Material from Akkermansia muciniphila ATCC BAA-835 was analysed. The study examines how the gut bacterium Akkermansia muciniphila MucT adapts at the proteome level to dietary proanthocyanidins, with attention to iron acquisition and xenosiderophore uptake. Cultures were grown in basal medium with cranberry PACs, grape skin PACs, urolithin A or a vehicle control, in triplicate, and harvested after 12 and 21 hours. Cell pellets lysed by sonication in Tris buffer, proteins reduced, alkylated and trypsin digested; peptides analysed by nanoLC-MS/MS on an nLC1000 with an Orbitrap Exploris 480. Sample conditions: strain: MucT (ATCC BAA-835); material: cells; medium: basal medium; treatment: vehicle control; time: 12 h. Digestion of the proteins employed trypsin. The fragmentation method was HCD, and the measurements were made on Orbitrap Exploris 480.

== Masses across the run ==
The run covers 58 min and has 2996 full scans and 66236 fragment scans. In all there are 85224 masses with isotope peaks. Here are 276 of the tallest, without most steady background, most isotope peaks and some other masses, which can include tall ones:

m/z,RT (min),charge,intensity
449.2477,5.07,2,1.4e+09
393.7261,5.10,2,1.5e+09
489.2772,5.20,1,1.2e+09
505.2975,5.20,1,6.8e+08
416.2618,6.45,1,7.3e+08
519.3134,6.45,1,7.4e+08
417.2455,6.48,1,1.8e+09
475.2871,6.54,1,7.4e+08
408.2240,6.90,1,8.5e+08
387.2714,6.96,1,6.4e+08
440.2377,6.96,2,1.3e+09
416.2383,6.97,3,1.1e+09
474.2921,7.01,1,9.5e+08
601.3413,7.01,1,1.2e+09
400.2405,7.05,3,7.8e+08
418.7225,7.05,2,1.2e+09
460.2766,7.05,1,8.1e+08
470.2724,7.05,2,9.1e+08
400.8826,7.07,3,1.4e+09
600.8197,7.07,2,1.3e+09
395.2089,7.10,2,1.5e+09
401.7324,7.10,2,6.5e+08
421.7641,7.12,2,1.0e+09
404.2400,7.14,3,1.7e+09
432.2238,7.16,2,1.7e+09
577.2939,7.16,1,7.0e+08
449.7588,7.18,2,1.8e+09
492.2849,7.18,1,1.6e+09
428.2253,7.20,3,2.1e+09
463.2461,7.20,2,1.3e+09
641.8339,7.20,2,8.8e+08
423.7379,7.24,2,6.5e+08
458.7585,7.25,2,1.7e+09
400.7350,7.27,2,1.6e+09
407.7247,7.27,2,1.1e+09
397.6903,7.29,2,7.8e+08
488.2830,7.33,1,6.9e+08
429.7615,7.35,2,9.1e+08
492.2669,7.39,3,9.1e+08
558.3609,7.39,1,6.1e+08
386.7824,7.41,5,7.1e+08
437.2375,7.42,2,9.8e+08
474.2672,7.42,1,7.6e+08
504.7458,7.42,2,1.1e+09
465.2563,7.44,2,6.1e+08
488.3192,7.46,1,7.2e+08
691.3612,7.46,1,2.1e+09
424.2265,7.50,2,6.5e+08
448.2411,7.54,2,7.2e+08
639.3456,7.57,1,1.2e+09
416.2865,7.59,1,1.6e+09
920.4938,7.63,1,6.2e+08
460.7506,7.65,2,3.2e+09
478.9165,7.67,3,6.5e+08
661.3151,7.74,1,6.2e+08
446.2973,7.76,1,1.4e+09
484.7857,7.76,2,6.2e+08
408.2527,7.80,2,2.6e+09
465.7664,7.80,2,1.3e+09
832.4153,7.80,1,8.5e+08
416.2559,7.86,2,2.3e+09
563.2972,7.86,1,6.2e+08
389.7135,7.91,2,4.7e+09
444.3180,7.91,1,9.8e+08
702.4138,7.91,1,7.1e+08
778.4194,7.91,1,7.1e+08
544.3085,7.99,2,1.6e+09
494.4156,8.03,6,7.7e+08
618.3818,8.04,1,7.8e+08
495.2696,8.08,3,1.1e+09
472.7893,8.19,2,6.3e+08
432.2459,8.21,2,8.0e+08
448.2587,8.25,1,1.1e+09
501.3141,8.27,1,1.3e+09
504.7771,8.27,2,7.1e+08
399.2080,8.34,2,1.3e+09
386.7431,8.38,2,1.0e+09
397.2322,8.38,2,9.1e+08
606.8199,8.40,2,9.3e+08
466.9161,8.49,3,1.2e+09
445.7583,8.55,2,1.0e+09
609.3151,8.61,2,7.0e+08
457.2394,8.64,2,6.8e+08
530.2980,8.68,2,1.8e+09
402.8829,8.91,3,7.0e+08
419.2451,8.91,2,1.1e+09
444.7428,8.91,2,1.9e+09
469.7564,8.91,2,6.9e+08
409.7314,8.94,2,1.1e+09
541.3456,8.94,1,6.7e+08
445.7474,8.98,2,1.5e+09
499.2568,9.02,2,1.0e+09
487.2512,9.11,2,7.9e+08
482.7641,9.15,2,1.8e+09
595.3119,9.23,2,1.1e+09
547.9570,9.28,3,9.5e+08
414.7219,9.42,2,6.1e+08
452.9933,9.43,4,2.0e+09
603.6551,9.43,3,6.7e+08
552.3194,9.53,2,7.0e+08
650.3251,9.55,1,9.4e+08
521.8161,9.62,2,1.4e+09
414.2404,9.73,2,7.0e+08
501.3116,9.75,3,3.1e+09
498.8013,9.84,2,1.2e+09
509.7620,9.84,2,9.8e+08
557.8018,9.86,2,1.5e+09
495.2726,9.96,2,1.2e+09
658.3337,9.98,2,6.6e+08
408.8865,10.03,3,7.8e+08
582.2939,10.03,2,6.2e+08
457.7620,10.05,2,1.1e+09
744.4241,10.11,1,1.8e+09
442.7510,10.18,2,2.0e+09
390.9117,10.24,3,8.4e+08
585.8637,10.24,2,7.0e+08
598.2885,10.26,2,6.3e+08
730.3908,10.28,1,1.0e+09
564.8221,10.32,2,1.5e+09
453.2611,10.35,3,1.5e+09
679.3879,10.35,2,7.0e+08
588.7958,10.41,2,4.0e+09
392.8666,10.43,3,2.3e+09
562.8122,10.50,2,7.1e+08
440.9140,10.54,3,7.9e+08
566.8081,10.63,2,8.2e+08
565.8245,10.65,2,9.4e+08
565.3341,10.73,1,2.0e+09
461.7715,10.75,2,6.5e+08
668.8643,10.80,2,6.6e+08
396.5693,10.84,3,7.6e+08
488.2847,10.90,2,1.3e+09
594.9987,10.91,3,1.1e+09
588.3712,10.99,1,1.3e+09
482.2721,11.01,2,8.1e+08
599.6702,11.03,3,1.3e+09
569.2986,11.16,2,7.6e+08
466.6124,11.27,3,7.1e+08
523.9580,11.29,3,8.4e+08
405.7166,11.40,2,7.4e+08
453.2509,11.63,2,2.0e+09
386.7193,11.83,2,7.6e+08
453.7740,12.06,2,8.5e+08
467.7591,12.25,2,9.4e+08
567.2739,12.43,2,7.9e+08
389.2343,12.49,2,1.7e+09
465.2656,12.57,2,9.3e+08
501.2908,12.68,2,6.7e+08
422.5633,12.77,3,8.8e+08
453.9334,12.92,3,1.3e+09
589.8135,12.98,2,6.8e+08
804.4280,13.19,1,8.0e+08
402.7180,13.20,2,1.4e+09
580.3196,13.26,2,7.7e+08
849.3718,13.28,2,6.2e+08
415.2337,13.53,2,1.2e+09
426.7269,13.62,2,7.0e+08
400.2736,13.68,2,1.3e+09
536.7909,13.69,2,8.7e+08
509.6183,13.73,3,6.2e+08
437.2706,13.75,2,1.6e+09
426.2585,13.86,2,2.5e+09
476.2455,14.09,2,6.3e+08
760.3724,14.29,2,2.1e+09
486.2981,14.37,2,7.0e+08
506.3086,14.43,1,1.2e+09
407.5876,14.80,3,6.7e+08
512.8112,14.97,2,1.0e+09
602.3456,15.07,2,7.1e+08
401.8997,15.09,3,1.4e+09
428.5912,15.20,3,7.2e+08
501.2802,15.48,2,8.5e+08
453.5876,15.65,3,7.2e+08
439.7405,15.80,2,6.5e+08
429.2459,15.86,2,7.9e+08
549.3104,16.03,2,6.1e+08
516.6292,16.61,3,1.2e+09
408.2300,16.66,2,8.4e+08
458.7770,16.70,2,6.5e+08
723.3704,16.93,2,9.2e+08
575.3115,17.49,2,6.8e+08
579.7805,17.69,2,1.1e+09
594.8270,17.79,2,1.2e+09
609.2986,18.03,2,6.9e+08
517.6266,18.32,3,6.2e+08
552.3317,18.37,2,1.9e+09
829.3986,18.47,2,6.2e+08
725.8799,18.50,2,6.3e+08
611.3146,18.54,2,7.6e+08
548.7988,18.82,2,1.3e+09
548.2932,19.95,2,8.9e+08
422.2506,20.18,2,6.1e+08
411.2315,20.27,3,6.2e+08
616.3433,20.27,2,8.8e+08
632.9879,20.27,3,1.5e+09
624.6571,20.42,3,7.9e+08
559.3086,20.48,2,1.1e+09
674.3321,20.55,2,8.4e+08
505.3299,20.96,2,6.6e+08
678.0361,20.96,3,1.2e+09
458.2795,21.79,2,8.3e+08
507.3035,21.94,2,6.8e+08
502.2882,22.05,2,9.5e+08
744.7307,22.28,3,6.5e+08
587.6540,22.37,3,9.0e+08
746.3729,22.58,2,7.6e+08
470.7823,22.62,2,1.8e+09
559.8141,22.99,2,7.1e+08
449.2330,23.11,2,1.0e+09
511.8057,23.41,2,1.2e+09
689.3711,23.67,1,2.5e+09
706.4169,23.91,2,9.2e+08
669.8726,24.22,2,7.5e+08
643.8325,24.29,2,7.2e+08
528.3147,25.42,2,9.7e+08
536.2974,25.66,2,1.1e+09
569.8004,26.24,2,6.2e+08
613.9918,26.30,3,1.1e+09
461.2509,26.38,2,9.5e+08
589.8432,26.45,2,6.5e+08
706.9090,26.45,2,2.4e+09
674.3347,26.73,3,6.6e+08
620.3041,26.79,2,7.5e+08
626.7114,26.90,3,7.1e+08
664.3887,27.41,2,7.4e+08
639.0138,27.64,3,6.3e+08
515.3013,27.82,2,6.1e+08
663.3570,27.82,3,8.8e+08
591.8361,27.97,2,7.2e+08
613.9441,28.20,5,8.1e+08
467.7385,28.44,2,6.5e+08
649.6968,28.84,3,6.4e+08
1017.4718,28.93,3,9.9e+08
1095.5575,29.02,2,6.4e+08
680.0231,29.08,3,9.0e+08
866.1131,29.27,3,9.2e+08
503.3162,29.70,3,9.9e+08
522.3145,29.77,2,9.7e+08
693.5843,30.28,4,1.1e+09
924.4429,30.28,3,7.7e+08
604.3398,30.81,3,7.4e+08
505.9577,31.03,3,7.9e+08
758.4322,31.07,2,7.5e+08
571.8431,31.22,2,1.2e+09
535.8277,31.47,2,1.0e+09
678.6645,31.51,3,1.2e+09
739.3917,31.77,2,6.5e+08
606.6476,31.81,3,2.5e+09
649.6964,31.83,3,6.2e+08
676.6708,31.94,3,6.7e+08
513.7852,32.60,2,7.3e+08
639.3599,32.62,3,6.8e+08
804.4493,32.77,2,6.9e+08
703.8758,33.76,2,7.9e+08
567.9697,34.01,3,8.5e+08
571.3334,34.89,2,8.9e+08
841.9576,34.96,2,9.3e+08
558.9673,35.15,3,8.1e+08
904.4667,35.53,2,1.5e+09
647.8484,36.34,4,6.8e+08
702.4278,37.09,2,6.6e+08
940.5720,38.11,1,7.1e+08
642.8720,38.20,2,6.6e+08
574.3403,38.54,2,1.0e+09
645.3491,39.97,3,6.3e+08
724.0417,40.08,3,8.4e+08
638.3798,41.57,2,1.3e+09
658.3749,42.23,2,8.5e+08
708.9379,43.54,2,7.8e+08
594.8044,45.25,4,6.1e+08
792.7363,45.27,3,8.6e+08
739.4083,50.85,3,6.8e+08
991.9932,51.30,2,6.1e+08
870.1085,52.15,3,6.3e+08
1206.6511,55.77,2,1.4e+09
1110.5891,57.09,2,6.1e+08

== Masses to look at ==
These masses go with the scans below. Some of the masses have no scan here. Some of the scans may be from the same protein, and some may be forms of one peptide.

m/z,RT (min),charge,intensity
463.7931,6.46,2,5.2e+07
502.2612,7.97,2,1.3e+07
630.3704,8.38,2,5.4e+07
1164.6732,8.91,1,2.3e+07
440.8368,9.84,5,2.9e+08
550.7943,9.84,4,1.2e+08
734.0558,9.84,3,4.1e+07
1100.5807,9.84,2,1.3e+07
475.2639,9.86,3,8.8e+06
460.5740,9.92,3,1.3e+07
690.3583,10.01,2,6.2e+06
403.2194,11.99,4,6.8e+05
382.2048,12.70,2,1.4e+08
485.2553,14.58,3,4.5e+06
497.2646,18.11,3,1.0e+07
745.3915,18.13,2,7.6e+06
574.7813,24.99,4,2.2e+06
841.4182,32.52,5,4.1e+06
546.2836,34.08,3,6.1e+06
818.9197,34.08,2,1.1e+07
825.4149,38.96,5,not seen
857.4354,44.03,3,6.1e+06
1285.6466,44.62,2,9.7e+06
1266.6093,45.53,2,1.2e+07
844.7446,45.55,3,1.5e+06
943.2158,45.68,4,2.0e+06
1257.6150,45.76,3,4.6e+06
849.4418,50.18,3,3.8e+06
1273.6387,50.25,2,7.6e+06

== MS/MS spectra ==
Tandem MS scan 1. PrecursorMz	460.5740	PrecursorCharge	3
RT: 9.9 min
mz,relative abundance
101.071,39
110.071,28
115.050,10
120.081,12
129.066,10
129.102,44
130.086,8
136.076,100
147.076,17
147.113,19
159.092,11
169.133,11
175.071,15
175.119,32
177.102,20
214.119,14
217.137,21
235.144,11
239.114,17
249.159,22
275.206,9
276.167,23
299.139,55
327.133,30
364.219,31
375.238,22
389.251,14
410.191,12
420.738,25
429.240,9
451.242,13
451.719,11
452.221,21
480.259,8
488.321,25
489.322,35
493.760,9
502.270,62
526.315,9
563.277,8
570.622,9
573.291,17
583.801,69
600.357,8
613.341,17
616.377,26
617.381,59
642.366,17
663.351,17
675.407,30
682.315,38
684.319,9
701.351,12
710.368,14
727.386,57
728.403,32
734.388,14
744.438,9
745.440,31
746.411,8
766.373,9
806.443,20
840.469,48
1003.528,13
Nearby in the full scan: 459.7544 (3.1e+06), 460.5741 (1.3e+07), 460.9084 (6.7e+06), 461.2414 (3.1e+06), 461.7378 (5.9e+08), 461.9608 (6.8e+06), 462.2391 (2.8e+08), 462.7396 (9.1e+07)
Candidate peptides:
#1 GGVYYINSHNKK (99%)
Peaks accounted for: immonium H at 110.071; b2 at 115.050; y1-H2O at 129.102; y1-NH3 at 130.086; immonium Y at 136.076; y1 at 147.113; b3 at 214.119; y2 at 275.206; y3 at 389.251; y7 2+ at 420.738; y8-NH3 2+ at 493.760; y8 2+ at 502.270; y4 at 526.315; y9 2+ at 583.801; y5 at 613.341; y6 at 727.386; y7 at 840.469; y8 at 1003.528

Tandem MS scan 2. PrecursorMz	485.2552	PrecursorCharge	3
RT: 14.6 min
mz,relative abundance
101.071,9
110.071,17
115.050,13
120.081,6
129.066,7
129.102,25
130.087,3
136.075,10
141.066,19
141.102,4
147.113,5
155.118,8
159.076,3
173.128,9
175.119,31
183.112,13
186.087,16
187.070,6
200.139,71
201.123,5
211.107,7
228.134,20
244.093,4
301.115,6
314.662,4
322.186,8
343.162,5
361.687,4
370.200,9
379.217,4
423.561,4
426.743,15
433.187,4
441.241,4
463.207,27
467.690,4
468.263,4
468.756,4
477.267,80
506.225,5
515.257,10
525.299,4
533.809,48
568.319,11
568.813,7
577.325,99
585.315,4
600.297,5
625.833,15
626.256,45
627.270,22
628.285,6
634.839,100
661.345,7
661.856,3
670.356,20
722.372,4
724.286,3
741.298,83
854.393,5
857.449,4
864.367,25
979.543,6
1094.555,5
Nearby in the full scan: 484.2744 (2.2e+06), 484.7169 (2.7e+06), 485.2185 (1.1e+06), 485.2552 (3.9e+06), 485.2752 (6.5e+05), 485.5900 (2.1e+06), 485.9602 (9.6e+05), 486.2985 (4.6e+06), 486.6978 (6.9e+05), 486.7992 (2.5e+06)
Candidate peptides:
#1 GGADSITLHVRGDR (99%)
Peaks accounted for: internal-GA-CO at 101.071; immonium H at 110.071; b2 at 115.050; internal-GA at 129.066; internal-AD-CO at 159.076; internal-SI-CO at 173.128; y1 at 175.119; internal-SI-H2O at 183.112; b3 at 186.087; internal-AD at 187.070; internal-SI at 201.123; internal-GAD at 244.093; b4 at 301.115; y6-NH3 2+ at 361.687; y6 2+ at 370.200; y11 3+ at 423.561; y7 2+ at 426.743; y8-H2O 2+ at 468.263; y8-NH3 2+ at 468.756; y8 2+ at 477.267; y9-NH3 2+ at 525.299; y9 2+ at 533.809; y10-H2O 2+ at 568.319; y10-NH3 2+ at 568.813; y10 2+ at 577.325; y5-NH3 at 585.315; y11-H2O 2+ at 625.833; y11 2+ at 634.839; y12-H2O 2+ at 661.345; y12 2+ at 670.356; y6-NH3 at 722.372
Probable co-eluting peptide: NLDYGQCR (2+, m/z 484.72): b2 at 228.134; b3 at 343.162; y4 at 463.207; b4 at 506.225; y6 at 741.298

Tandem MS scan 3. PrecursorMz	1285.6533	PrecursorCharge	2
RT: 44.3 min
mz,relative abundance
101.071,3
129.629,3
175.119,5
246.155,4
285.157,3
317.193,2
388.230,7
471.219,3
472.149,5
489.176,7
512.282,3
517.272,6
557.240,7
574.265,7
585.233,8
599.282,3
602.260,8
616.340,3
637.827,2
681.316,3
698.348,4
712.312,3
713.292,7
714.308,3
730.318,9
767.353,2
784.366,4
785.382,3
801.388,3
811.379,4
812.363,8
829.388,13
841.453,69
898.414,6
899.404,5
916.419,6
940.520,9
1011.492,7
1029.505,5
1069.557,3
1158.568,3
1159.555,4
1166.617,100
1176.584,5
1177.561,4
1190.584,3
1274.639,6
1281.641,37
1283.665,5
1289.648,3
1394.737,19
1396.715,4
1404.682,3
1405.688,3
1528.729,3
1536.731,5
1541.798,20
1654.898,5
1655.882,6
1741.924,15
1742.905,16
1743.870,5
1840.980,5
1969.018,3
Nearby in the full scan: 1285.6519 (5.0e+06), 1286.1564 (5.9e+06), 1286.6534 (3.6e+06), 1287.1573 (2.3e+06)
Candidate peptides:
#1 MADNGIQVSLFIDPEVPQVEAAAR (99%)
Peaks accounted for: immonium Q at 101.071; y1 at 175.119; y2 at 246.155; internal-NGI at 285.157; y3 at 317.193; y4 at 388.230; b5-NH3 at 472.149; b5 at 489.176; y5 at 517.272; a6 at 574.265; b6-NH3 at 585.233; b6 at 602.260; y6 at 616.340; b7-H2O at 712.312; b7-NH3 at 713.292; b7 at 730.318; a8 at 801.388; b8-H2O at 811.379; b8-NH3 at 812.363; b8 at 829.388; y8 at 841.453; b9-H2O at 898.414; b9 at 916.419; y9 at 940.520; b10-H2O at 1011.492; b10 at 1029.505; y10 at 1069.557; b11-H2O at 1158.568; b11-NH3 at 1159.555; y11 at 1166.617; y12 at 1281.641; b12 at 1289.648; y13 at 1394.737; b13 at 1404.682; b13 isotope at 1405.688; y14 at 1541.798; y16 at 1741.924; y17 at 1840.980

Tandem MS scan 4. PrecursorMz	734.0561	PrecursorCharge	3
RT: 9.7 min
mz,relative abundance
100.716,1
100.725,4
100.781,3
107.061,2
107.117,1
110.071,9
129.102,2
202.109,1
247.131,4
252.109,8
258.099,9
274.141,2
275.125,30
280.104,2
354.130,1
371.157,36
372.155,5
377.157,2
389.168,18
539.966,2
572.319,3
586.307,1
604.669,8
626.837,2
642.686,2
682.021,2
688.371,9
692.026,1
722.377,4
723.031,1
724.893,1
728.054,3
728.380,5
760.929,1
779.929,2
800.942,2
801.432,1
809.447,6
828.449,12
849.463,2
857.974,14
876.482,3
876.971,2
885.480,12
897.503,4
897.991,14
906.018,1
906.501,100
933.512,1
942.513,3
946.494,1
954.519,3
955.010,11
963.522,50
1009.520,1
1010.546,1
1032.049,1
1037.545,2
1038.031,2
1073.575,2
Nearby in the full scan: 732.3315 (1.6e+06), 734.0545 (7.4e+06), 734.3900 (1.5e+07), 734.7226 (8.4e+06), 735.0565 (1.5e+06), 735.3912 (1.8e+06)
Candidate peptides:
#1 HHNPPPPPPRPPHRPQWR (90%)
Peaks accounted for: immonium H at 110.071; a2 at 247.131; internal-HN at 252.109; b2 at 275.125; b3-H2O at 371.157; b3 at 389.168; y4 at 586.307; y15 3+ at 604.669; y16 3+ at 642.686; y17 3+ at 688.371; prec-H2O 3+ at 728.054; prec-NH3 3+ at 728.380; y13-NH3 2+ at 800.942; y13 2+ at 809.447; y14-NH3 2+ at 849.463; y14 2+ at 857.974; y15-NH3 2+ at 897.991; y15 2+ at 906.501; y16-NH3 2+ at 955.010; y16 2+ at 963.522; y17 2+ at 1032.049; y8 at 1073.575

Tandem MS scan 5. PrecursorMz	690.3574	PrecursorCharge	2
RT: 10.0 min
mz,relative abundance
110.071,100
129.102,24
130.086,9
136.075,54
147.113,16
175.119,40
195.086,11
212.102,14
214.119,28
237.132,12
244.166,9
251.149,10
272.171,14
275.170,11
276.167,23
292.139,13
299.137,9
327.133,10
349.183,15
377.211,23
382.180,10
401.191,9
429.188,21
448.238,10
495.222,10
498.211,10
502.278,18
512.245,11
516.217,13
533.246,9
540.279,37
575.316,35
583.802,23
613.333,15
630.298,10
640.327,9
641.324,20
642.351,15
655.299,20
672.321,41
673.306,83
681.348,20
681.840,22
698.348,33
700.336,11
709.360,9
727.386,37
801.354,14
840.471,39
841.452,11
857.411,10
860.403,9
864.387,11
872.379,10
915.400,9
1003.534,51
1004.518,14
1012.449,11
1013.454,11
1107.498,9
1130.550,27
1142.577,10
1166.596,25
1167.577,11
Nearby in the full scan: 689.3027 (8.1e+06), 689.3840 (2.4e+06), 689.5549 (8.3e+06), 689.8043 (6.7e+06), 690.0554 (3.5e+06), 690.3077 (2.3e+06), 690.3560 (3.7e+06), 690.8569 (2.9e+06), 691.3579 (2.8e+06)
The same neutral mass as scan 1, in a different charge state and at about the same time. Shared peaks include scan 1's b3, y1, y6, y7, y8 and y9 2+.
Candidate peptides:
#1 GGVYYINSHNKK (99%)
Peaks accounted for: immonium H at 110.071; y1-H2O at 129.102; y1-NH3 at 130.086; immonium Y at 136.075; y1 at 147.113; b3 at 214.119; y9 2+ at 583.802; prec-H2O 2+ at 681.348; prec-NH3 2+ at 681.840; y6 at 727.386; y7 at 840.471; y8 at 1003.534; y9 at 1166.596

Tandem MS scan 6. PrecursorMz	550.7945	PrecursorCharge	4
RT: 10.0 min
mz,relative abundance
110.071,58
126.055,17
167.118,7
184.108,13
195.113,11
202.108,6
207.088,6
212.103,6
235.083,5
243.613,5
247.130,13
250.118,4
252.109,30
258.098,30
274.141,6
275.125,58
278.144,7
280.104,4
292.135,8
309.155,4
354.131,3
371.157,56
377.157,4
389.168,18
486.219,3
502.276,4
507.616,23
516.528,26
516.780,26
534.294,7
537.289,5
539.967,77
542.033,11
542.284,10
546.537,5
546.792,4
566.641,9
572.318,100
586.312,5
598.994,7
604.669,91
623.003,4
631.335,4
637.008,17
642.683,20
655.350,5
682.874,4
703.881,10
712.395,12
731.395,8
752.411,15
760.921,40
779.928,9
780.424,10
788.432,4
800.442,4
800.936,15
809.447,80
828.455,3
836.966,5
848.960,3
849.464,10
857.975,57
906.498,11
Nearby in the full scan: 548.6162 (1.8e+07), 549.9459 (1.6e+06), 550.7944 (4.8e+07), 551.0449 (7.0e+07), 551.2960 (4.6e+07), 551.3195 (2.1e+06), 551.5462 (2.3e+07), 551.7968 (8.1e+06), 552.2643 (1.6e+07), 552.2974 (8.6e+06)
The same neutral mass as scan 4, in a different charge state and at about the same time. Shared peaks include scan 4's b2, b3, y4, y13 2+, y14 2+, y15 2+, y15 3+ and y16 3+.
Candidate peptides:
#1 HHNPPPPPPRPPHRPQWR (90%)
Peaks accounted for: immonium H at 110.071; internal-PP-CO at 167.118; internal-NP-CO at 184.108; internal-PP at 195.113; internal-NP at 212.103; b4 2+ at 243.613; a2 at 247.130; internal-HN at 252.109; b2 at 275.125; internal-NPP at 309.155; b3-H2O at 371.157; b3 at 389.168; b4 at 486.219; y12 3+ at 507.616; y17 4+ at 516.528; y17 4+ isotope at 516.780; y8 2+ at 537.289; y13 3+ at 539.967; prec-NH3 4+ at 546.537; prec-NH3 4+ isotope at 546.792; y14 3+ at 572.318; y4 at 586.312; y15 3+ at 604.669; y16 3+ at 642.683; y10-NH3 2+ at 655.350; y11-NH3 2+ at 703.881; y11 2+ at 712.395; y12-NH3 2+ at 752.411; y12 2+ at 760.921; y13-NH3 2+ at 800.936; y13 2+ at 809.447; y14-NH3 2+ at 849.464; y14 2+ at 857.975; y15 2+ at 906.498

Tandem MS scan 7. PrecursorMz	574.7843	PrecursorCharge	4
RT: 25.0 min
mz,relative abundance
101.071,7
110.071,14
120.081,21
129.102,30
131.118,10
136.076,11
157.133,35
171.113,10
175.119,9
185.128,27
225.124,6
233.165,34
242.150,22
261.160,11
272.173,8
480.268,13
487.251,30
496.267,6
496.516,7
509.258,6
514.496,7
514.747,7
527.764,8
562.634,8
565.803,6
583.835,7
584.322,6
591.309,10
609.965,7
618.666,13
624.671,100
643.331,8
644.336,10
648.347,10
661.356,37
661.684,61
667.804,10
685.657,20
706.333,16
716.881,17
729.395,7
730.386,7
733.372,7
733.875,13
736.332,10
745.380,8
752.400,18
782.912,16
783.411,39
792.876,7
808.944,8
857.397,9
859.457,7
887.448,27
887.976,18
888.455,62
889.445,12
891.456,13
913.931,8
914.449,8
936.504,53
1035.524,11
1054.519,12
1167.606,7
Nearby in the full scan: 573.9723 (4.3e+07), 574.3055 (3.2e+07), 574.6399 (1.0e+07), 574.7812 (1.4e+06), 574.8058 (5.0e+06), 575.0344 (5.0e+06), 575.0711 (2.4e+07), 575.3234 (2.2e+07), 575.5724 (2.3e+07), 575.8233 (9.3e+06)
Candidate peptides:
#1 LGAPMIELHTGCFANHSGRER (90%)
Peaks accounted for: immonium H at 110.071; immonium F at 120.081; b2 at 171.113; y1 at 175.119; b3 at 242.150; y18 4+ at 514.496; y18 4+ isotope at 514.747; y12 2+ at 667.804; y18 3+ at 685.657; y13 2+ at 736.332; y14 2+ at 792.876; y15 2+ at 857.397; y16 2+ at 913.931
Probable co-eluting peptide: ALIQPGTLAHKLYGKDSVTER (4+, m/z 575.07): b2 at 185.128; y5 at 591.309; y6 at 706.333; y8 at 891.456; y9 at 1054.519; y10 at 1167.606

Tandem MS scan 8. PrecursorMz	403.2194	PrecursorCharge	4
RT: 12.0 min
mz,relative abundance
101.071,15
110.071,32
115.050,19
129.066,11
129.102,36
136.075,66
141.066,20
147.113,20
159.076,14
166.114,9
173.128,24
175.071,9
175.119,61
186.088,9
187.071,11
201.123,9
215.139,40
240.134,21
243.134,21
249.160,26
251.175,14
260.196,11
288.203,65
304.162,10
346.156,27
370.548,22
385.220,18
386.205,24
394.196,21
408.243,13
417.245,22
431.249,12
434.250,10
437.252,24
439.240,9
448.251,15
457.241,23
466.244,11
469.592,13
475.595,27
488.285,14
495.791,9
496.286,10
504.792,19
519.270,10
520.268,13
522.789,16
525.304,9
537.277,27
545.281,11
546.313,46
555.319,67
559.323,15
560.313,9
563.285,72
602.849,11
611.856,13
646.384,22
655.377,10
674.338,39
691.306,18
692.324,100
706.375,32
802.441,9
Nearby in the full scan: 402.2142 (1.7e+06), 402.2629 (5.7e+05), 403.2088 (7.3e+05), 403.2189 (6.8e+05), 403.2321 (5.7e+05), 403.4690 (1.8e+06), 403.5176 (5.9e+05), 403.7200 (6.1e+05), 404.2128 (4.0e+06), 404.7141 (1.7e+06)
Relative to scan 2, this peptide measures about 156.10 Da heavier. The peaks in common include scan 2's b2, b3 and y1. Moved by the same mass, divided by the ion's charge: scan 2's y6 2+ to 448.251 (y7 2+ here), y7 2+ to 504.792 (y8 2+ here), y8 2+ to 555.319 (y9 2+ here), y9 2+ to 611.856 (y10 2+ here), y10 2+ to 655.377 (y11 2+ here).
Candidate peptides:
#1 GGADSITLHVRGDRR (99%)
Peaks accounted for: immonium H at 110.071; b2 at 115.050; y2 2+ at 166.114; y1 at 175.119; b3 at 186.088; y4-H2O 2+ at 243.134; y9 3+ at 370.548; y10 3+ at 408.243; y11 3+ at 437.252; y7 2+ at 448.251; y12 3+ at 475.595; y8-H2O 2+ at 495.791; y8-NH3 2+ at 496.286; y8 2+ at 504.792; y9-H2O 2+ at 546.313; y9 2+ at 555.319; y10-H2O 2+ at 602.849; y10 2+ at 611.856; y11 2+ at 655.377

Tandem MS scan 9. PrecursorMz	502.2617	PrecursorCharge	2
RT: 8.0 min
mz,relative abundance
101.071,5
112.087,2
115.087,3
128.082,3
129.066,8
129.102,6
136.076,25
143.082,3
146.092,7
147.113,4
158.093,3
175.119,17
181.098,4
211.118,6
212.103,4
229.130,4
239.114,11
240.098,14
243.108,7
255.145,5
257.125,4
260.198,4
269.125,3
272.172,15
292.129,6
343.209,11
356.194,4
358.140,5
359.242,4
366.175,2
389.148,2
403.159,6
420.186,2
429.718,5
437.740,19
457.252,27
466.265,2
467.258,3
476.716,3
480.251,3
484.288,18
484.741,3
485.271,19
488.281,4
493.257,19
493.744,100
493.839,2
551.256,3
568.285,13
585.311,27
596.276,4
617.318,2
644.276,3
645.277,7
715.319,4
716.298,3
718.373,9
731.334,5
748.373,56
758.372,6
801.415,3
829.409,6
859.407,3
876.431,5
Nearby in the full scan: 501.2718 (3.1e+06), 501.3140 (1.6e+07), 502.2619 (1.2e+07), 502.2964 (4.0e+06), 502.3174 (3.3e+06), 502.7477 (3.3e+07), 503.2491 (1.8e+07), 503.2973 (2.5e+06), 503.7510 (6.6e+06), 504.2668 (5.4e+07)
Candidate peptides:
#1 ERTEELAR (99%)
Peaks accounted for: immonium R-NH3 at 112.087; y1-NH3 at 158.093; y1 at 175.119; y2-NH3 at 229.130; b2-NH3 at 269.125; y3 at 359.242; y7 2+ at 437.740; y4 at 488.281; prec-H2O 2+ at 493.257; prec-NH3 2+ at 493.744; y5 at 617.318; b5 at 645.277; y6 at 718.373; b6 at 758.372; a7 at 801.415; b7 at 829.409
Probable co-eluting peptide: QQYQNAPR (2+, m/z 502.75): b2 at 257.125; y2 at 272.172; y3 at 343.209; b3 at 420.186; y4 at 457.252; y5 at 585.311; y6 at 748.373; y7 at 876.431

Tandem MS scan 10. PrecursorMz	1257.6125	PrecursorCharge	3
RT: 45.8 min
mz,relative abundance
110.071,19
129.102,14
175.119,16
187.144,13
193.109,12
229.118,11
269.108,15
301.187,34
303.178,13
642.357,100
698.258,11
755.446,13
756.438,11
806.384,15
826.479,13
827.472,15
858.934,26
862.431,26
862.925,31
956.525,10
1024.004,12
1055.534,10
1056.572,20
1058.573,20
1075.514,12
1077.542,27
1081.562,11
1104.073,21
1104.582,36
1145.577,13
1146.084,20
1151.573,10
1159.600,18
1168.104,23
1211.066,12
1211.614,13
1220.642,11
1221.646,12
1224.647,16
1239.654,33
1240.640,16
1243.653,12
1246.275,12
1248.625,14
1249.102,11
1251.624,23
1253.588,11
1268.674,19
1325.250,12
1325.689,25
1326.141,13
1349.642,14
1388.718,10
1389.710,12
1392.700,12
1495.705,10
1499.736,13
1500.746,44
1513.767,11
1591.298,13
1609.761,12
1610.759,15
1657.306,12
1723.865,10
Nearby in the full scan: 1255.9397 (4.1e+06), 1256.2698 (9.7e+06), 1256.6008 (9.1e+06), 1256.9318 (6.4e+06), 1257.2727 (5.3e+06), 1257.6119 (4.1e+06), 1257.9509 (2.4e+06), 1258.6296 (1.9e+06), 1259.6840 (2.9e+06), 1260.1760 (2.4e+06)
Candidate peptides:
#1 HMQDADALSVRESVALPLN[+0.9840]LEMGNTPEMVDFALR (50%)
Peaks accounted for: immonium H at 110.071; y1 at 175.119; b2 at 269.108; b6 at 698.258; b16 2+ at 862.431; y9 at 1077.542; b20 2+ at 1081.562; b21 2+ at 1146.084; b22 2+ at 1211.614; prec-H2O 3+ at 1251.624; y12 at 1349.642; y25-H2O 2+ at 1392.700; y14 at 1609.761; b15 at 1610.759; b16 at 1723.865

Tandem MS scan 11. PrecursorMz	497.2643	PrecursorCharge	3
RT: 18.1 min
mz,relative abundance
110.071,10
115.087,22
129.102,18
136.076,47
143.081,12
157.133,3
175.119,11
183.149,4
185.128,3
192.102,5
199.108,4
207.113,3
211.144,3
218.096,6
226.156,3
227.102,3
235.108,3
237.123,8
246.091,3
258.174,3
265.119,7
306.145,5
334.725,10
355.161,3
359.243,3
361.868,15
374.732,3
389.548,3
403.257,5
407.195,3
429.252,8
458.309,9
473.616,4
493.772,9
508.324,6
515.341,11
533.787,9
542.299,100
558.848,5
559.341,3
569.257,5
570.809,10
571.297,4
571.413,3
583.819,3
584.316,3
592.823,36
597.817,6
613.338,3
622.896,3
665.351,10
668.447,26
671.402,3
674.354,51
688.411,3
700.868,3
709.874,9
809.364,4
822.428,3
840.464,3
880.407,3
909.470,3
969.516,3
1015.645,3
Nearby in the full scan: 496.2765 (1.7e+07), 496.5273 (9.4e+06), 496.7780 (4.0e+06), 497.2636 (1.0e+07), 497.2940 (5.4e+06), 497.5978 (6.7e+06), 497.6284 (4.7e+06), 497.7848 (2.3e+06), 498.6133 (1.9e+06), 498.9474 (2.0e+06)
Candidate peptides:
#1 AAYTPEQVDAIRR (99%)
Peaks accounted for: a2 at 115.087; immonium Y at 136.076; b2 at 143.081; internal-AI-CO at 157.133; y1 at 175.119; internal-AI at 185.128; internal-TP at 199.108; internal-AY-CO at 207.113; internal-PE at 227.102; internal-AY at 235.108; internal-YT-CO at 237.123; y4 2+ at 258.174; internal-YT at 265.119; b3 at 306.145; internal-PEQ at 355.161; b4 at 407.195; y7 2+ at 429.252; y8 2+ at 493.772; y4 at 515.341; y9-NH3 2+ at 533.787; y9 2+ at 542.299; internal-PEQVD at 569.257; y10-H2O 2+ at 583.819; y10-H2O 2+ isotope at 584.316; y10 2+ at 592.823; y5-NH3 at 613.338; y11-H2O 2+ at 665.351; y11 2+ at 674.354; y12-H2O 2+ at 700.868; y12 2+ at 709.874; y7-NH3 at 840.464; y8-NH3 at 969.516

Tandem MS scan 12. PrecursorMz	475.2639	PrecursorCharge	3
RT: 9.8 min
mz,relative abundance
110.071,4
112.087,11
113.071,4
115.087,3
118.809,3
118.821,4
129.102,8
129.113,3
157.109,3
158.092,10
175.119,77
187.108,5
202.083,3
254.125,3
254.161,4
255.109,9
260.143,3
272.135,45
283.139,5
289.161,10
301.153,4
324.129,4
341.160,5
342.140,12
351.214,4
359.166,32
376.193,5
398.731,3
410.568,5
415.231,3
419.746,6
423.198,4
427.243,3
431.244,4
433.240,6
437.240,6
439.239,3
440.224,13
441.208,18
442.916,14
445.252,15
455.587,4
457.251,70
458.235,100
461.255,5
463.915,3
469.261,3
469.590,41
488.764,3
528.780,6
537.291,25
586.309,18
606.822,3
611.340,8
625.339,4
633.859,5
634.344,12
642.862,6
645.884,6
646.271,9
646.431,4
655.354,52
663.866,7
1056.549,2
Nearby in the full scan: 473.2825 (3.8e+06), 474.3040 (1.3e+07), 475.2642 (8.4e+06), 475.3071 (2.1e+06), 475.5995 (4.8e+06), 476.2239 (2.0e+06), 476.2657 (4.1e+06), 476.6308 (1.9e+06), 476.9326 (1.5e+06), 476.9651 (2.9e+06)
Candidate peptides:
#1 PPRPPHRPQWR (98%)
Peaks accounted for: immonium H at 110.071; immonium R-NH3 at 112.087; immonium R at 129.113; y1-H2O at 157.109; y1-NH3 at 158.092; y1 at 175.119; b3 at 351.214; b7 2+ at 419.746; b4-NH3 at 431.244; y10 3+ at 442.916; prec-H2O 3+ at 469.261; prec-NH3 3+ at 469.590; y7 2+ at 488.764; y8-NH3 2+ at 528.780; y8 2+ at 537.291; y4 at 586.309; y9-NH3 2+ at 606.822; b10 2+ at 625.339; y10-NH3 2+ at 655.354; y10 2+ at 663.866; y8-NH3 at 1056.549

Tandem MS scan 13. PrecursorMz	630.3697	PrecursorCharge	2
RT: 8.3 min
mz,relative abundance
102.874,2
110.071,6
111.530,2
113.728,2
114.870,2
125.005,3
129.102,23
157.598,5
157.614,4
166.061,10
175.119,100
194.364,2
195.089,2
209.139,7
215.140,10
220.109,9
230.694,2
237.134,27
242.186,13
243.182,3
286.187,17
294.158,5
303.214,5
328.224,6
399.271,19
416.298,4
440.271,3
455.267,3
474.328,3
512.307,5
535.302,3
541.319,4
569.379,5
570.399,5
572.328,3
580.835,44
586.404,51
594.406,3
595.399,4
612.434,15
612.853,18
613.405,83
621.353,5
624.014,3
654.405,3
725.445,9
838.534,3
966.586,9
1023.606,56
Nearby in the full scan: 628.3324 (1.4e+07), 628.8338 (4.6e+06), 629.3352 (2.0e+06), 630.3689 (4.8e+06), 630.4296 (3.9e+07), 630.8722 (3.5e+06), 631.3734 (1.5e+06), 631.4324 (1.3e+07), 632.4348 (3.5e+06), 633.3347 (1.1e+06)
Candidate peptides: not identified

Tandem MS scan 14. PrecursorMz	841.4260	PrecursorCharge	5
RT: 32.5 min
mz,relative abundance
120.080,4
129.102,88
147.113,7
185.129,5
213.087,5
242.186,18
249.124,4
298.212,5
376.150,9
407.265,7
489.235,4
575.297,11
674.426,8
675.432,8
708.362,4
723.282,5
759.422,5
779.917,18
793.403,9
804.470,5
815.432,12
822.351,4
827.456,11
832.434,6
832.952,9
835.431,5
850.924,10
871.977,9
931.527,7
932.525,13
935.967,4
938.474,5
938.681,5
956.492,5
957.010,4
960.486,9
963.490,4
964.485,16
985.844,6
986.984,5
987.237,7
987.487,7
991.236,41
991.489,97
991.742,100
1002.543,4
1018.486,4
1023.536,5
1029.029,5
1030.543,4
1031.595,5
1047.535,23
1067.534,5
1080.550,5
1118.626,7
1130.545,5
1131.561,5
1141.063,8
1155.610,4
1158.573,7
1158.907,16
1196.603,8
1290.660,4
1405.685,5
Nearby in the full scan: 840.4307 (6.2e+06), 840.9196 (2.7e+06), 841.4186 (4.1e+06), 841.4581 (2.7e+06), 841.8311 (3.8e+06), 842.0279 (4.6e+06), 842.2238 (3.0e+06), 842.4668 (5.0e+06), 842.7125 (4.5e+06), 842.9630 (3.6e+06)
Candidate peptides:
#1 LKPDYICMVPEKREEITTEGGLDAVFHEKDLAPTMAR (90%)
Peaks accounted for: immonium F at 120.080; b2 at 242.186; y5 at 575.297; y12 2+ at 708.362; y7 at 759.422; y14 2+ at 793.403; y15 2+ at 850.924; y17 2+ at 935.967; y18 2+ at 964.485; y9 at 1002.543; b17 2+ at 1023.536; y19 2+ at 1029.029; y28 3+ at 1047.535; y29 3+ at 1080.550; y10 at 1131.561; y31 3+ at 1158.573; y31 3+ isotope at 1158.907

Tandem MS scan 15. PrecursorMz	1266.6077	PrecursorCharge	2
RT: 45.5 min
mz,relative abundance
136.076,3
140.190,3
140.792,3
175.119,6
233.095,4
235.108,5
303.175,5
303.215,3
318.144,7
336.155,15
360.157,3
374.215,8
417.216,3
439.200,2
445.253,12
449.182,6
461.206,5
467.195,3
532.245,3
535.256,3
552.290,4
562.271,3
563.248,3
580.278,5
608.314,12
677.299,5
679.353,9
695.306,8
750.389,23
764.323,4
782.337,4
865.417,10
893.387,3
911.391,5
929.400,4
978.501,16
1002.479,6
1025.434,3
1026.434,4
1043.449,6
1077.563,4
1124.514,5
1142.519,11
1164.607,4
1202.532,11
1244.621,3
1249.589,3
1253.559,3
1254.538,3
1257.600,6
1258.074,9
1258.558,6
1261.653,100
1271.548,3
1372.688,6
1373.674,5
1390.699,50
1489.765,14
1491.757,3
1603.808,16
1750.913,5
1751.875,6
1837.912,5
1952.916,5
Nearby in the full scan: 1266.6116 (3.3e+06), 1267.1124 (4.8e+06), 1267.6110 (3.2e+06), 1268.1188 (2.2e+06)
Candidate peptides:
#1 YATMLDSFNVEPSVLDAAYAAQR (99%)
Peaks accounted for: immonium Y at 136.076; y1 at 175.119; internal-TM at 233.095; b2 at 235.108; y2 at 303.175; b3-H2O at 318.144; b3 at 336.155; internal-MLD at 360.157; y3 at 374.215; internal-ATML at 417.216; a4 at 439.200; y4 at 445.253; b4-H2O at 449.182; internal-TMLD at 461.206; b4 at 467.195; b5-H2O at 562.271; b5 at 580.278; y5 at 608.314; b6-H2O at 677.299; y6 at 679.353; b6 at 695.306; y7 at 750.389; b7-H2O at 764.323; b7 at 782.337; y8 at 865.417; b8-H2O at 911.391; b8 at 929.400; y9 at 978.501; b9-H2O at 1025.434; b9-NH3 at 1026.434; b9 at 1043.449; y10 at 1077.563; b10-H2O at 1124.514; b10 at 1142.519; y11 at 1164.607; y12-NH3 at 1244.621; b11-H2O at 1253.559; b11-NH3 at 1254.538; prec-H2O 2+ at 1257.600; y12 at 1261.653; y13-H2O at 1372.688; y13-NH3 at 1373.674; y13 at 1390.699; y14 at 1489.765; y15 at 1603.808; y17 at 1837.912; y18 at 1952.916

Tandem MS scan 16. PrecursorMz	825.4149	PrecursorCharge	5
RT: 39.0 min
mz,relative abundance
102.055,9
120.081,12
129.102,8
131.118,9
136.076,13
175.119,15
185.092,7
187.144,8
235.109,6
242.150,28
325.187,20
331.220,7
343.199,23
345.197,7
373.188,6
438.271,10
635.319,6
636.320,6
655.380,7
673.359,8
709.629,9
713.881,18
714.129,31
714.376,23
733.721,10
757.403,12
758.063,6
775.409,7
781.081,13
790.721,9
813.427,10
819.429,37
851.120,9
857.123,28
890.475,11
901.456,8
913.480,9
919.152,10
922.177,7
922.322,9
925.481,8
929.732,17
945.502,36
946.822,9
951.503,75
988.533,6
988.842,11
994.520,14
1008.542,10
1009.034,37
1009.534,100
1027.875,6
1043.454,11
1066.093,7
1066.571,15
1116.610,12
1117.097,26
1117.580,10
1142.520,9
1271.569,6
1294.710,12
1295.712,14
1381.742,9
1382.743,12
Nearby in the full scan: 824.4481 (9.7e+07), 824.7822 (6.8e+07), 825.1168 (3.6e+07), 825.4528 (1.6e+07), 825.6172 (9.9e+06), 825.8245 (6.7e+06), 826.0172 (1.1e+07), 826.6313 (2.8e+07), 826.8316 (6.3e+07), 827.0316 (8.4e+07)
Relative to scan 15, this peptide measures about 1590.84 Da heavier. Recurring here: scan 15's b2, b9, b10 and y1.
Candidate peptides:
#1 YATMLDSFNVEPSVLDAAYAAQRGGADSITLHVRGDRR (90%)
Peaks accounted for: immonium E at 102.055; immonium F at 120.081; immonium Y at 136.076; y1 at 175.119; b2 at 235.109; y2 at 331.220; y11 2+ at 655.380; y20 3+ at 733.721; y21 3+ at 757.403; y22 3+ at 781.081; y23 3+ at 819.429; y24 3+ at 857.123; y26 3+ at 919.152; y27 3+ at 951.503; y28 3+ at 994.520; y19-H2O 2+ at 1009.534; b9 at 1043.454; b10 at 1142.520; b11 at 1271.569

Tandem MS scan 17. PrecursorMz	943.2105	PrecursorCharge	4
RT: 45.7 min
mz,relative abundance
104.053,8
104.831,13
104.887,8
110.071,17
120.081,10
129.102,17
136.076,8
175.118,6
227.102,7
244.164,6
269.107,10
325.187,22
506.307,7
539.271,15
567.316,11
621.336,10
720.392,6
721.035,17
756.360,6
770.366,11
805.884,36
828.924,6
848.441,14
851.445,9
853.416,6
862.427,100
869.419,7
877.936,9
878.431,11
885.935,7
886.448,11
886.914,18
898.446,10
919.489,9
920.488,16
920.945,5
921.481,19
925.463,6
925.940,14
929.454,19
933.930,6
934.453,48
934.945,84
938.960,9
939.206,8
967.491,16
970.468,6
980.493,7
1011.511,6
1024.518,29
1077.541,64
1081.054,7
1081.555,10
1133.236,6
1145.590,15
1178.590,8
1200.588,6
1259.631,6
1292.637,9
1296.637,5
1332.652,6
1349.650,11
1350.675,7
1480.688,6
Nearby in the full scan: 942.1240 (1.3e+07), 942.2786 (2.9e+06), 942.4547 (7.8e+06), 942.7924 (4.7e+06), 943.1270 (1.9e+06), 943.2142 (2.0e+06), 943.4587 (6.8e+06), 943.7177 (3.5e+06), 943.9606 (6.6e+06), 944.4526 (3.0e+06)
Candidate peptides:
#1 HMQDADALSVRESVALPLNLEMGNTPEMVDFALR (90%)
Peaks accounted for: immonium M at 104.053; immonium H at 110.071; immonium F at 120.081; y1 at 175.118; internal-PE at 227.102; b2 at 269.107; internal-PLN at 325.187; y4 at 506.307; y9 2+ at 539.271; internal-PLNLE at 567.316; y5 at 621.336; y6 at 720.392; b20 3+ at 721.035; b14 2+ at 770.366; b15 2+ at 805.884; y7 at 851.445; b16-H2O 2+ at 853.416; b16 2+ at 862.427; b25 3+ at 898.446; prec-NH3 4+ at 938.960; prec-NH3 4+ isotope at 939.206; b18 2+ at 967.491; y8 at 980.493; b19 2+ at 1024.518; y9 at 1077.541; b20 2+ at 1081.054; b20 2+ isotope at 1081.555; b21 2+ at 1145.590; y10 at 1178.590; y22-NH3 2+ at 1200.588; y11 at 1292.637; b24 2+ at 1296.637; y12-NH3 at 1332.652; y12 at 1349.650; y13 at 1480.688

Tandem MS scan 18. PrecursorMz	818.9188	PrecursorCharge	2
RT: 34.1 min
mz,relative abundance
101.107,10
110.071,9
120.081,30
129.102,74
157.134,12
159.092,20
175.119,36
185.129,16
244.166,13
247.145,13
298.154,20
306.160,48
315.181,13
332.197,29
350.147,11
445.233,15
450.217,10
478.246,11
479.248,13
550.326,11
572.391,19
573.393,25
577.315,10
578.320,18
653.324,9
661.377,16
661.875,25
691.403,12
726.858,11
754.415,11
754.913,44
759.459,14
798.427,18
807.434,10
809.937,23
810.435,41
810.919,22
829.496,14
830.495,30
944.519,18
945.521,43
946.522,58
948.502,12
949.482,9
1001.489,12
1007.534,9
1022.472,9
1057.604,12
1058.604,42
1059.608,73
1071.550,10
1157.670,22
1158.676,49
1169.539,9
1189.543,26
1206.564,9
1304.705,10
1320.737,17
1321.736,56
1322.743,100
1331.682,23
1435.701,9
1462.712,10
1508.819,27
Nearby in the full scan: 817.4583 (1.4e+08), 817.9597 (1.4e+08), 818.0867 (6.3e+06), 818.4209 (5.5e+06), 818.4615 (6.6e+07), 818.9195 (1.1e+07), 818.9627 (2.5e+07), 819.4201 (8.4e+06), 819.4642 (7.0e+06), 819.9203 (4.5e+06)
Candidate peptides:
#1 ALFVGMEQAVREMR (90%)
Peaks accounted for: immonium F at 120.081; a2 at 157.134; y1 at 175.119; b2 at 185.129; y2 at 306.160; b3 at 332.197; y7 2+ at 445.233; y11 2+ at 653.324; y12 2+ at 726.858; y8-NH3 at 1001.489; y10-NH3 at 1189.543; y10 at 1206.564; b12 at 1331.682; b13 at 1462.712
Probable co-eluting peptide: KWYVIDAADKVLGR (2+, m/z 817.46): b2 at 315.181; b3 at 478.246; y5 at 572.391; b4 at 577.315; y9 at 944.519; y10 at 1057.604

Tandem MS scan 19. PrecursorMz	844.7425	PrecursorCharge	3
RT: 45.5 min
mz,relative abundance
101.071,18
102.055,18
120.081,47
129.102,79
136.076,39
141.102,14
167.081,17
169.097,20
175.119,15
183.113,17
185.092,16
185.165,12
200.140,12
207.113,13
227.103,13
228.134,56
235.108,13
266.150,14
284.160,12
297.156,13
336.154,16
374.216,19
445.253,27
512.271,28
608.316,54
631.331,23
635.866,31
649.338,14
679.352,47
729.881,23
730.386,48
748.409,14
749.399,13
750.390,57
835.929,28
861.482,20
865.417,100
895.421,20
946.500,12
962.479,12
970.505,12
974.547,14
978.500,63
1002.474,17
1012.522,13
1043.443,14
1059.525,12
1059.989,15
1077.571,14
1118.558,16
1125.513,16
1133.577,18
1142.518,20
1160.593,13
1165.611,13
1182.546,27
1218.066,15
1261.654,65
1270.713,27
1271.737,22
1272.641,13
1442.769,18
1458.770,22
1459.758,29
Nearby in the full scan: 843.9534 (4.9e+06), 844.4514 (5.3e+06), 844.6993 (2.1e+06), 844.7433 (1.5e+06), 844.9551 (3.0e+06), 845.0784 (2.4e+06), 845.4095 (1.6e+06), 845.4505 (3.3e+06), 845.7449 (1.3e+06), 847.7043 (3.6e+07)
The same neutral mass as scan 15, in a different charge state and at about the same time. The peaks in common include scan 15's y4, y5, y6, y7, y8, y9, y10 and y12.
Candidate peptides:
#1 YATMLDSFNVEPSVLDAAYAAQR (99%)
Peaks accounted for: immonium Q at 101.071; immonium E at 102.055; immonium F at 120.081; immonium Y at 136.076; internal-PS-H2O at 167.081; y1 at 175.119; internal-PS at 185.092; a2 at 207.113; internal-EP at 227.103; b2 at 235.108; internal-PSV-H2O at 266.150; internal-PSV at 284.160; b3 at 336.154; y3 at 374.216; y4 at 445.253; internal-PSVLD at 512.271; y5 at 608.316; y12 2+ at 631.331; y6 at 679.352; y7 at 750.390; y8 at 865.417; y9 at 978.500; b9 at 1043.443; y10 at 1077.571; b10 at 1142.518; y12 at 1261.654
Probable co-eluting peptide: GAVIGDDPVFSKNIASFTIGDPAQLLVNMKEK (4+, m/z 844.45): b3 at 228.134; y5 at 649.338; y7 at 861.482; y11 at 1270.713; y13 at 1442.769

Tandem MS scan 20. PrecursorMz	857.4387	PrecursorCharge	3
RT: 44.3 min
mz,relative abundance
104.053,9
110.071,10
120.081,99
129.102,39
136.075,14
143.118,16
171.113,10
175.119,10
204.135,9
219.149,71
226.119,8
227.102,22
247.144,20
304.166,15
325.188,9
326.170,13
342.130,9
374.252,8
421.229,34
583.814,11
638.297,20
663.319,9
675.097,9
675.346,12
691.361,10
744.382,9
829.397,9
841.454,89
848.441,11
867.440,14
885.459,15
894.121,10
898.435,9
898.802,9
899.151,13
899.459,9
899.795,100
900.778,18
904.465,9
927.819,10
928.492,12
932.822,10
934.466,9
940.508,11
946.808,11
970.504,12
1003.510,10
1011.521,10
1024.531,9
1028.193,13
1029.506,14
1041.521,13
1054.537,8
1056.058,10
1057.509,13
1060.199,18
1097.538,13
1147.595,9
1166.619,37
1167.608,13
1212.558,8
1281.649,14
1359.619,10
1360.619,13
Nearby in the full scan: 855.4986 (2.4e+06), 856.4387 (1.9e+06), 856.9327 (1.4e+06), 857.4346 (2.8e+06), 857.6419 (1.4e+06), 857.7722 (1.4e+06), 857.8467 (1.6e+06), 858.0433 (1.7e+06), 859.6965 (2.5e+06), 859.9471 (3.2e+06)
Same neutral mass as scan 3, at another charge and at about the same time. Recurring here: that scan's b8, b10, y1, y8, y11 and y12.
Candidate peptides:
#1 MADNGIQVSLFIDPEVPQVEAAAR (90%)
Peaks accounted for: immonium M at 104.053; immonium F at 120.081; y1 at 175.119; internal-VPQ at 325.188; internal-IDP at 326.170; internal-DPE at 342.130; y8 2+ at 421.229; y11 2+ at 583.814; b8 at 829.397; y8 at 841.454; b10 at 1029.506; y11 at 1166.619; y12 at 1281.649
Probable co-eluting peptide: FVGLGDDYLVVRFNKQNVFDYGWESASLGK (4+, m/z 856.68): y2 at 204.135; b2 at 247.144; b3 at 304.166; y7 at 691.361; y9 at 934.466; y11 at 1212.558; y12 at 1359.619

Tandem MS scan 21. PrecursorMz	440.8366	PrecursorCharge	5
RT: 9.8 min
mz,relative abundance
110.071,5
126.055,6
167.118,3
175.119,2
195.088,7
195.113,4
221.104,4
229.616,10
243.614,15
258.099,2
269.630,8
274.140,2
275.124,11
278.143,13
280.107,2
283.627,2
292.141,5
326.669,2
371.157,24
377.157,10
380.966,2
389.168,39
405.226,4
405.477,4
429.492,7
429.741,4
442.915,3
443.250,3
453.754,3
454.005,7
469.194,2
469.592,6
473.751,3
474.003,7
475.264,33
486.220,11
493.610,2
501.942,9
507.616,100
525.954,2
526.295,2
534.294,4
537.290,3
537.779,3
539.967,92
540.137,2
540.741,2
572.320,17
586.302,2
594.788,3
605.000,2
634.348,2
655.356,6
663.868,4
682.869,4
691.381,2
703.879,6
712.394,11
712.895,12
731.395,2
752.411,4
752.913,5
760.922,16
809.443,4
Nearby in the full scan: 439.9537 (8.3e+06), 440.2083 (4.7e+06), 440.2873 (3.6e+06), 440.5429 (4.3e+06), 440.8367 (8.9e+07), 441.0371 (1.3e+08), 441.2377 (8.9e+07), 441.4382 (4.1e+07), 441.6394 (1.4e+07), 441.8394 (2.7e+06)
Same neutral mass as scan 4, in a different charge state and at about the same time. Shared peaks include that scan's b2, b3, y4 and y13 2+.
Candidate peptides:
#1 HHNPPPPPPRPPHRPQWR (99%)
Peaks accounted for: immonium H at 110.071; internal-PP-CO at 167.118; y1 at 175.119; b3 2+ at 195.088; internal-PP at 195.113; b4 2+ at 243.614; b2 at 275.124; b5-NH3 2+ at 283.627; b5 2+ at 292.141; b3-H2O at 371.157; b3 at 389.168; y10 3+ at 442.915; y10 3+ isotope at 443.250; b4-NH3 at 469.194; y11 3+ at 475.264; b4 at 486.220; y12 3+ at 507.616; y8 2+ at 537.290; y13 3+ at 539.967; y14 3+ at 572.320; y4 at 586.302; y10-NH3 2+ at 655.356; y10 2+ at 663.868; y11-NH3 2+ at 703.879; y11 2+ at 712.394; y11 2+ isotope at 712.895; y12-NH3 2+ at 752.411; y12-NH3 2+ isotope at 752.913; y12 2+ at 760.922; y13 2+ at 809.443

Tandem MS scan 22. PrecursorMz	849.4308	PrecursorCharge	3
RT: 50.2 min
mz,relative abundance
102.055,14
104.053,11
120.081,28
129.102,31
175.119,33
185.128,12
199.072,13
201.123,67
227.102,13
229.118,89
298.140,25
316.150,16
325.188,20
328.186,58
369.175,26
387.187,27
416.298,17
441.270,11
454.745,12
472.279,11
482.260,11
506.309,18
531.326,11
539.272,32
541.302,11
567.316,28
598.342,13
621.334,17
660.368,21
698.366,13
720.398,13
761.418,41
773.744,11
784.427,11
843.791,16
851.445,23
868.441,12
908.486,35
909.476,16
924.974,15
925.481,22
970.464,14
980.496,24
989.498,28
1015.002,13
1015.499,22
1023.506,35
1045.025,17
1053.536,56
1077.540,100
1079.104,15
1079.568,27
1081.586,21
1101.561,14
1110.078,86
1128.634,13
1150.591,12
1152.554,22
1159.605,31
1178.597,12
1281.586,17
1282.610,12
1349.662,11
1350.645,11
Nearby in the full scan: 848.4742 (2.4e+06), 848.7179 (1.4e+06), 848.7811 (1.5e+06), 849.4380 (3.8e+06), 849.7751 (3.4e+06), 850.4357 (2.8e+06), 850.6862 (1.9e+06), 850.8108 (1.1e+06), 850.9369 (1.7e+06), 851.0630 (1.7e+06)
Compared with scan 17, this peptide measures about 1223.54 Da lighter. Shared peaks include that scan's y5, y6, y7, y8, y9, y9 2+, y10 and y12.
Candidate peptides:
#1 ESVALPLNLEMGNTPEMVDFALR (99%)
Peaks accounted for: a1 at 102.055; immonium M at 104.053; immonium F at 120.081; y1 at 175.119; b2-H2O at 199.072; b3-H2O at 298.140; b3 at 316.150; internal-PLN at 325.188; b4-H2O at 369.175; b4 at 387.187; b5-H2O at 482.260; y4 at 506.309; y9 2+ at 539.272; internal-PLNLE at 567.316; y5 at 621.334; y6 at 720.398; y7 at 851.445; y8 at 980.496; y18-H2O 2+ at 1015.002; y18-NH3 2+ at 1015.499; y9 at 1077.540; y10 at 1178.597; y12 at 1349.662
Probable co-eluting peptide: DLVLQELRNLAEEDFTEDLKR (3+, m/z 849.45): b2 at 229.118; b3 at 328.186; y3 at 416.298; b4 at 441.270; y4 at 531.326; y5 at 660.368; y6 at 761.418; y7 at 908.486; y8 at 1023.506; y9 at 1152.554

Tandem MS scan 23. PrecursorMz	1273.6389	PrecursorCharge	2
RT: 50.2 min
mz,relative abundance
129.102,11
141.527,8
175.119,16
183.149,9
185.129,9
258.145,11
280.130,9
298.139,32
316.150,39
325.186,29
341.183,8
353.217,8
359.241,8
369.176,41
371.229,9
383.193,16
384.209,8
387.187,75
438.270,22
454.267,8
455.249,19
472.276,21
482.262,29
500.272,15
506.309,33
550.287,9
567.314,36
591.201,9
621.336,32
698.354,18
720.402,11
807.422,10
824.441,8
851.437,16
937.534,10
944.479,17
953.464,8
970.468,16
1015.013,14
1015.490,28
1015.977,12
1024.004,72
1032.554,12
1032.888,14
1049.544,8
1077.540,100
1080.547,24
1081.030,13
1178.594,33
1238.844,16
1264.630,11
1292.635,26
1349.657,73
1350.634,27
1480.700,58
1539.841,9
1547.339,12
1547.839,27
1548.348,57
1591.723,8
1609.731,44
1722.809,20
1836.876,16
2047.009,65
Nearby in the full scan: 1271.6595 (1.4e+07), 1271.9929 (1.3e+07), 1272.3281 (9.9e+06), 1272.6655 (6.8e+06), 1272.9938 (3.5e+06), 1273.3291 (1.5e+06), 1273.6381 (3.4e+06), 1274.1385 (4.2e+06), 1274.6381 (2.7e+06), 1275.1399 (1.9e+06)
The same neutral mass as scan 22, in a different charge state and at about the same time. Shared peaks include scan 22's y1, y4, y5, y6, y7, y9, y10 and y12.
Candidate peptides:
#1 ESVALPLNLEMGNTPEMVDFALR (99%)
Peaks accounted for: y1 at 175.119; internal-AL at 185.129; internal-SVA at 258.145; b3-H2O at 298.139; b3 at 316.150; internal-PLN at 325.186; y3 at 359.241; b4-H2O at 369.176; internal-SVAL at 371.229; b4 at 387.187; internal-LPLN at 438.270; a5 at 472.276; b5-H2O at 482.262; b5 at 500.272; y4 at 506.309; internal-PLNLE at 567.314; y5 at 621.336; internal-PLNLEM at 698.354; y6 at 720.402; b8-NH3 at 807.422; b8 at 824.441; y7 at 851.437; b9 at 937.534; y18-H2O 2+ at 1015.013; y18-NH3 2+ at 1015.490; y18 2+ at 1024.004; b10-NH3 at 1049.544; y9 at 1077.540; y19 2+ at 1080.547; y10 at 1178.594; prec-H2O 2+ at 1264.630; y11 at 1292.635; y12 at 1349.657; y13 at 1480.700; y14-H2O at 1591.723; y14 at 1609.731; y15 at 1722.809; y16 at 1836.876; y18 at 2047.009

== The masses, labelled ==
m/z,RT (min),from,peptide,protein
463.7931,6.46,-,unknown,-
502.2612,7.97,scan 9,ERTEELAR,pdxJ
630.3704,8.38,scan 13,unknown,-
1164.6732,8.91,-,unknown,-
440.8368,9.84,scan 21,HHNPPPPPPRPPHRPQWR,Uncharacterized protein (B2UQZ8)
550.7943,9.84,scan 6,HHNPPPPPPRPPHRPQWR,Uncharacterized protein (B2UQZ8)
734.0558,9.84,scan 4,HHNPPPPPPRPPHRPQWR,Uncharacterized protein (B2UQZ8)
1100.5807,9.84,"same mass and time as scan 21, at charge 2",HHNPPPPPPRPPHRPQWR,Uncharacterized protein (B2UQZ8)
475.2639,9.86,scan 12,PPRPPHRPQWR,Uncharacterized protein (B2UQZ8)
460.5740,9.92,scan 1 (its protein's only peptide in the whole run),GGVYYINSHNKK,PBCV-specific basic adaptor domain-containing protein (A0A2N8I2G3) (rests on one peptide)
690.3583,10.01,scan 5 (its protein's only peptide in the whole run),GGVYYINSHNKK,PBCV-specific basic adaptor domain-containing protein (A0A2N8I2G3) (rests on one peptide)
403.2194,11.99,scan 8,GGADSITLHVRGDRR,pdxJ
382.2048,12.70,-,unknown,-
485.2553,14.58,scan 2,GGADSITLHVRGDR,pdxJ
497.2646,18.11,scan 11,AAYTPEQVDAIRR,Cytochrome c domain-containing protein (B2UN79)
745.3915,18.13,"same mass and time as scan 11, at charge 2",AAYTPEQVDAIRR,Cytochrome c domain-containing protein (B2UN79)
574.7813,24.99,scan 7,LGAPMIELHTGCFANHSGRER,pdxJ
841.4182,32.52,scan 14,LKPDYICMVPEKREEITTEGGLDAVFHEKDLAPTMAR,pdxJ
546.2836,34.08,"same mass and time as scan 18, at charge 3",ALFVGMEQAVREMR,pdxJ
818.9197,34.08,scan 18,ALFVGMEQAVREMR,pdxJ
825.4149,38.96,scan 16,YATMLDSFNVEPSVLDAAYAAQRGGADSITLHVRGDRR,pdxJ
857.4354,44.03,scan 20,MADNGIQVSLFIDPEVPQVEAAAR,pdxJ
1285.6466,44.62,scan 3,MADNGIQVSLFIDPEVPQVEAAAR,pdxJ
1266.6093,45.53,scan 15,YATMLDSFNVEPSVLDAAYAAQR,pdxJ
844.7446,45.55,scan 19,YATMLDSFNVEPSVLDAAYAAQR,pdxJ
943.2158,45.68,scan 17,HMQDADALSVRESVALPLNLEMGNTPEMVDFALR,pdxJ
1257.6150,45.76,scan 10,HMQDADALSVRESVALPLN[+0.9840]LEMGNTPEMVDFALR (uncertain),"pdxJ, if the peptide is right"
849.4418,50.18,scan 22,ESVALPLNLEMGNTPEMVDFALR,pdxJ
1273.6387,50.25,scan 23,ESVALPLNLEMGNTPEMVDFALR,pdxJ

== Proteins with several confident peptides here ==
- Scans 2, 3, 7, 8, 9, 14, 15, 16, 17, 18, 19, 20, 22 and 23: 11 peptides of Pyridoxine 5'-phosphate synthase (pdxJ, B2URE7). These scans cover residues 18-177 and 226-239 of its 246 residues. Scan 10 may belong here too.
- Scans 4, 6, 12 and 21: 2 peptides of Uncharacterized protein (Amuc_1057, B2UQZ8). These scans cover residues 72-89 of its 90 residues.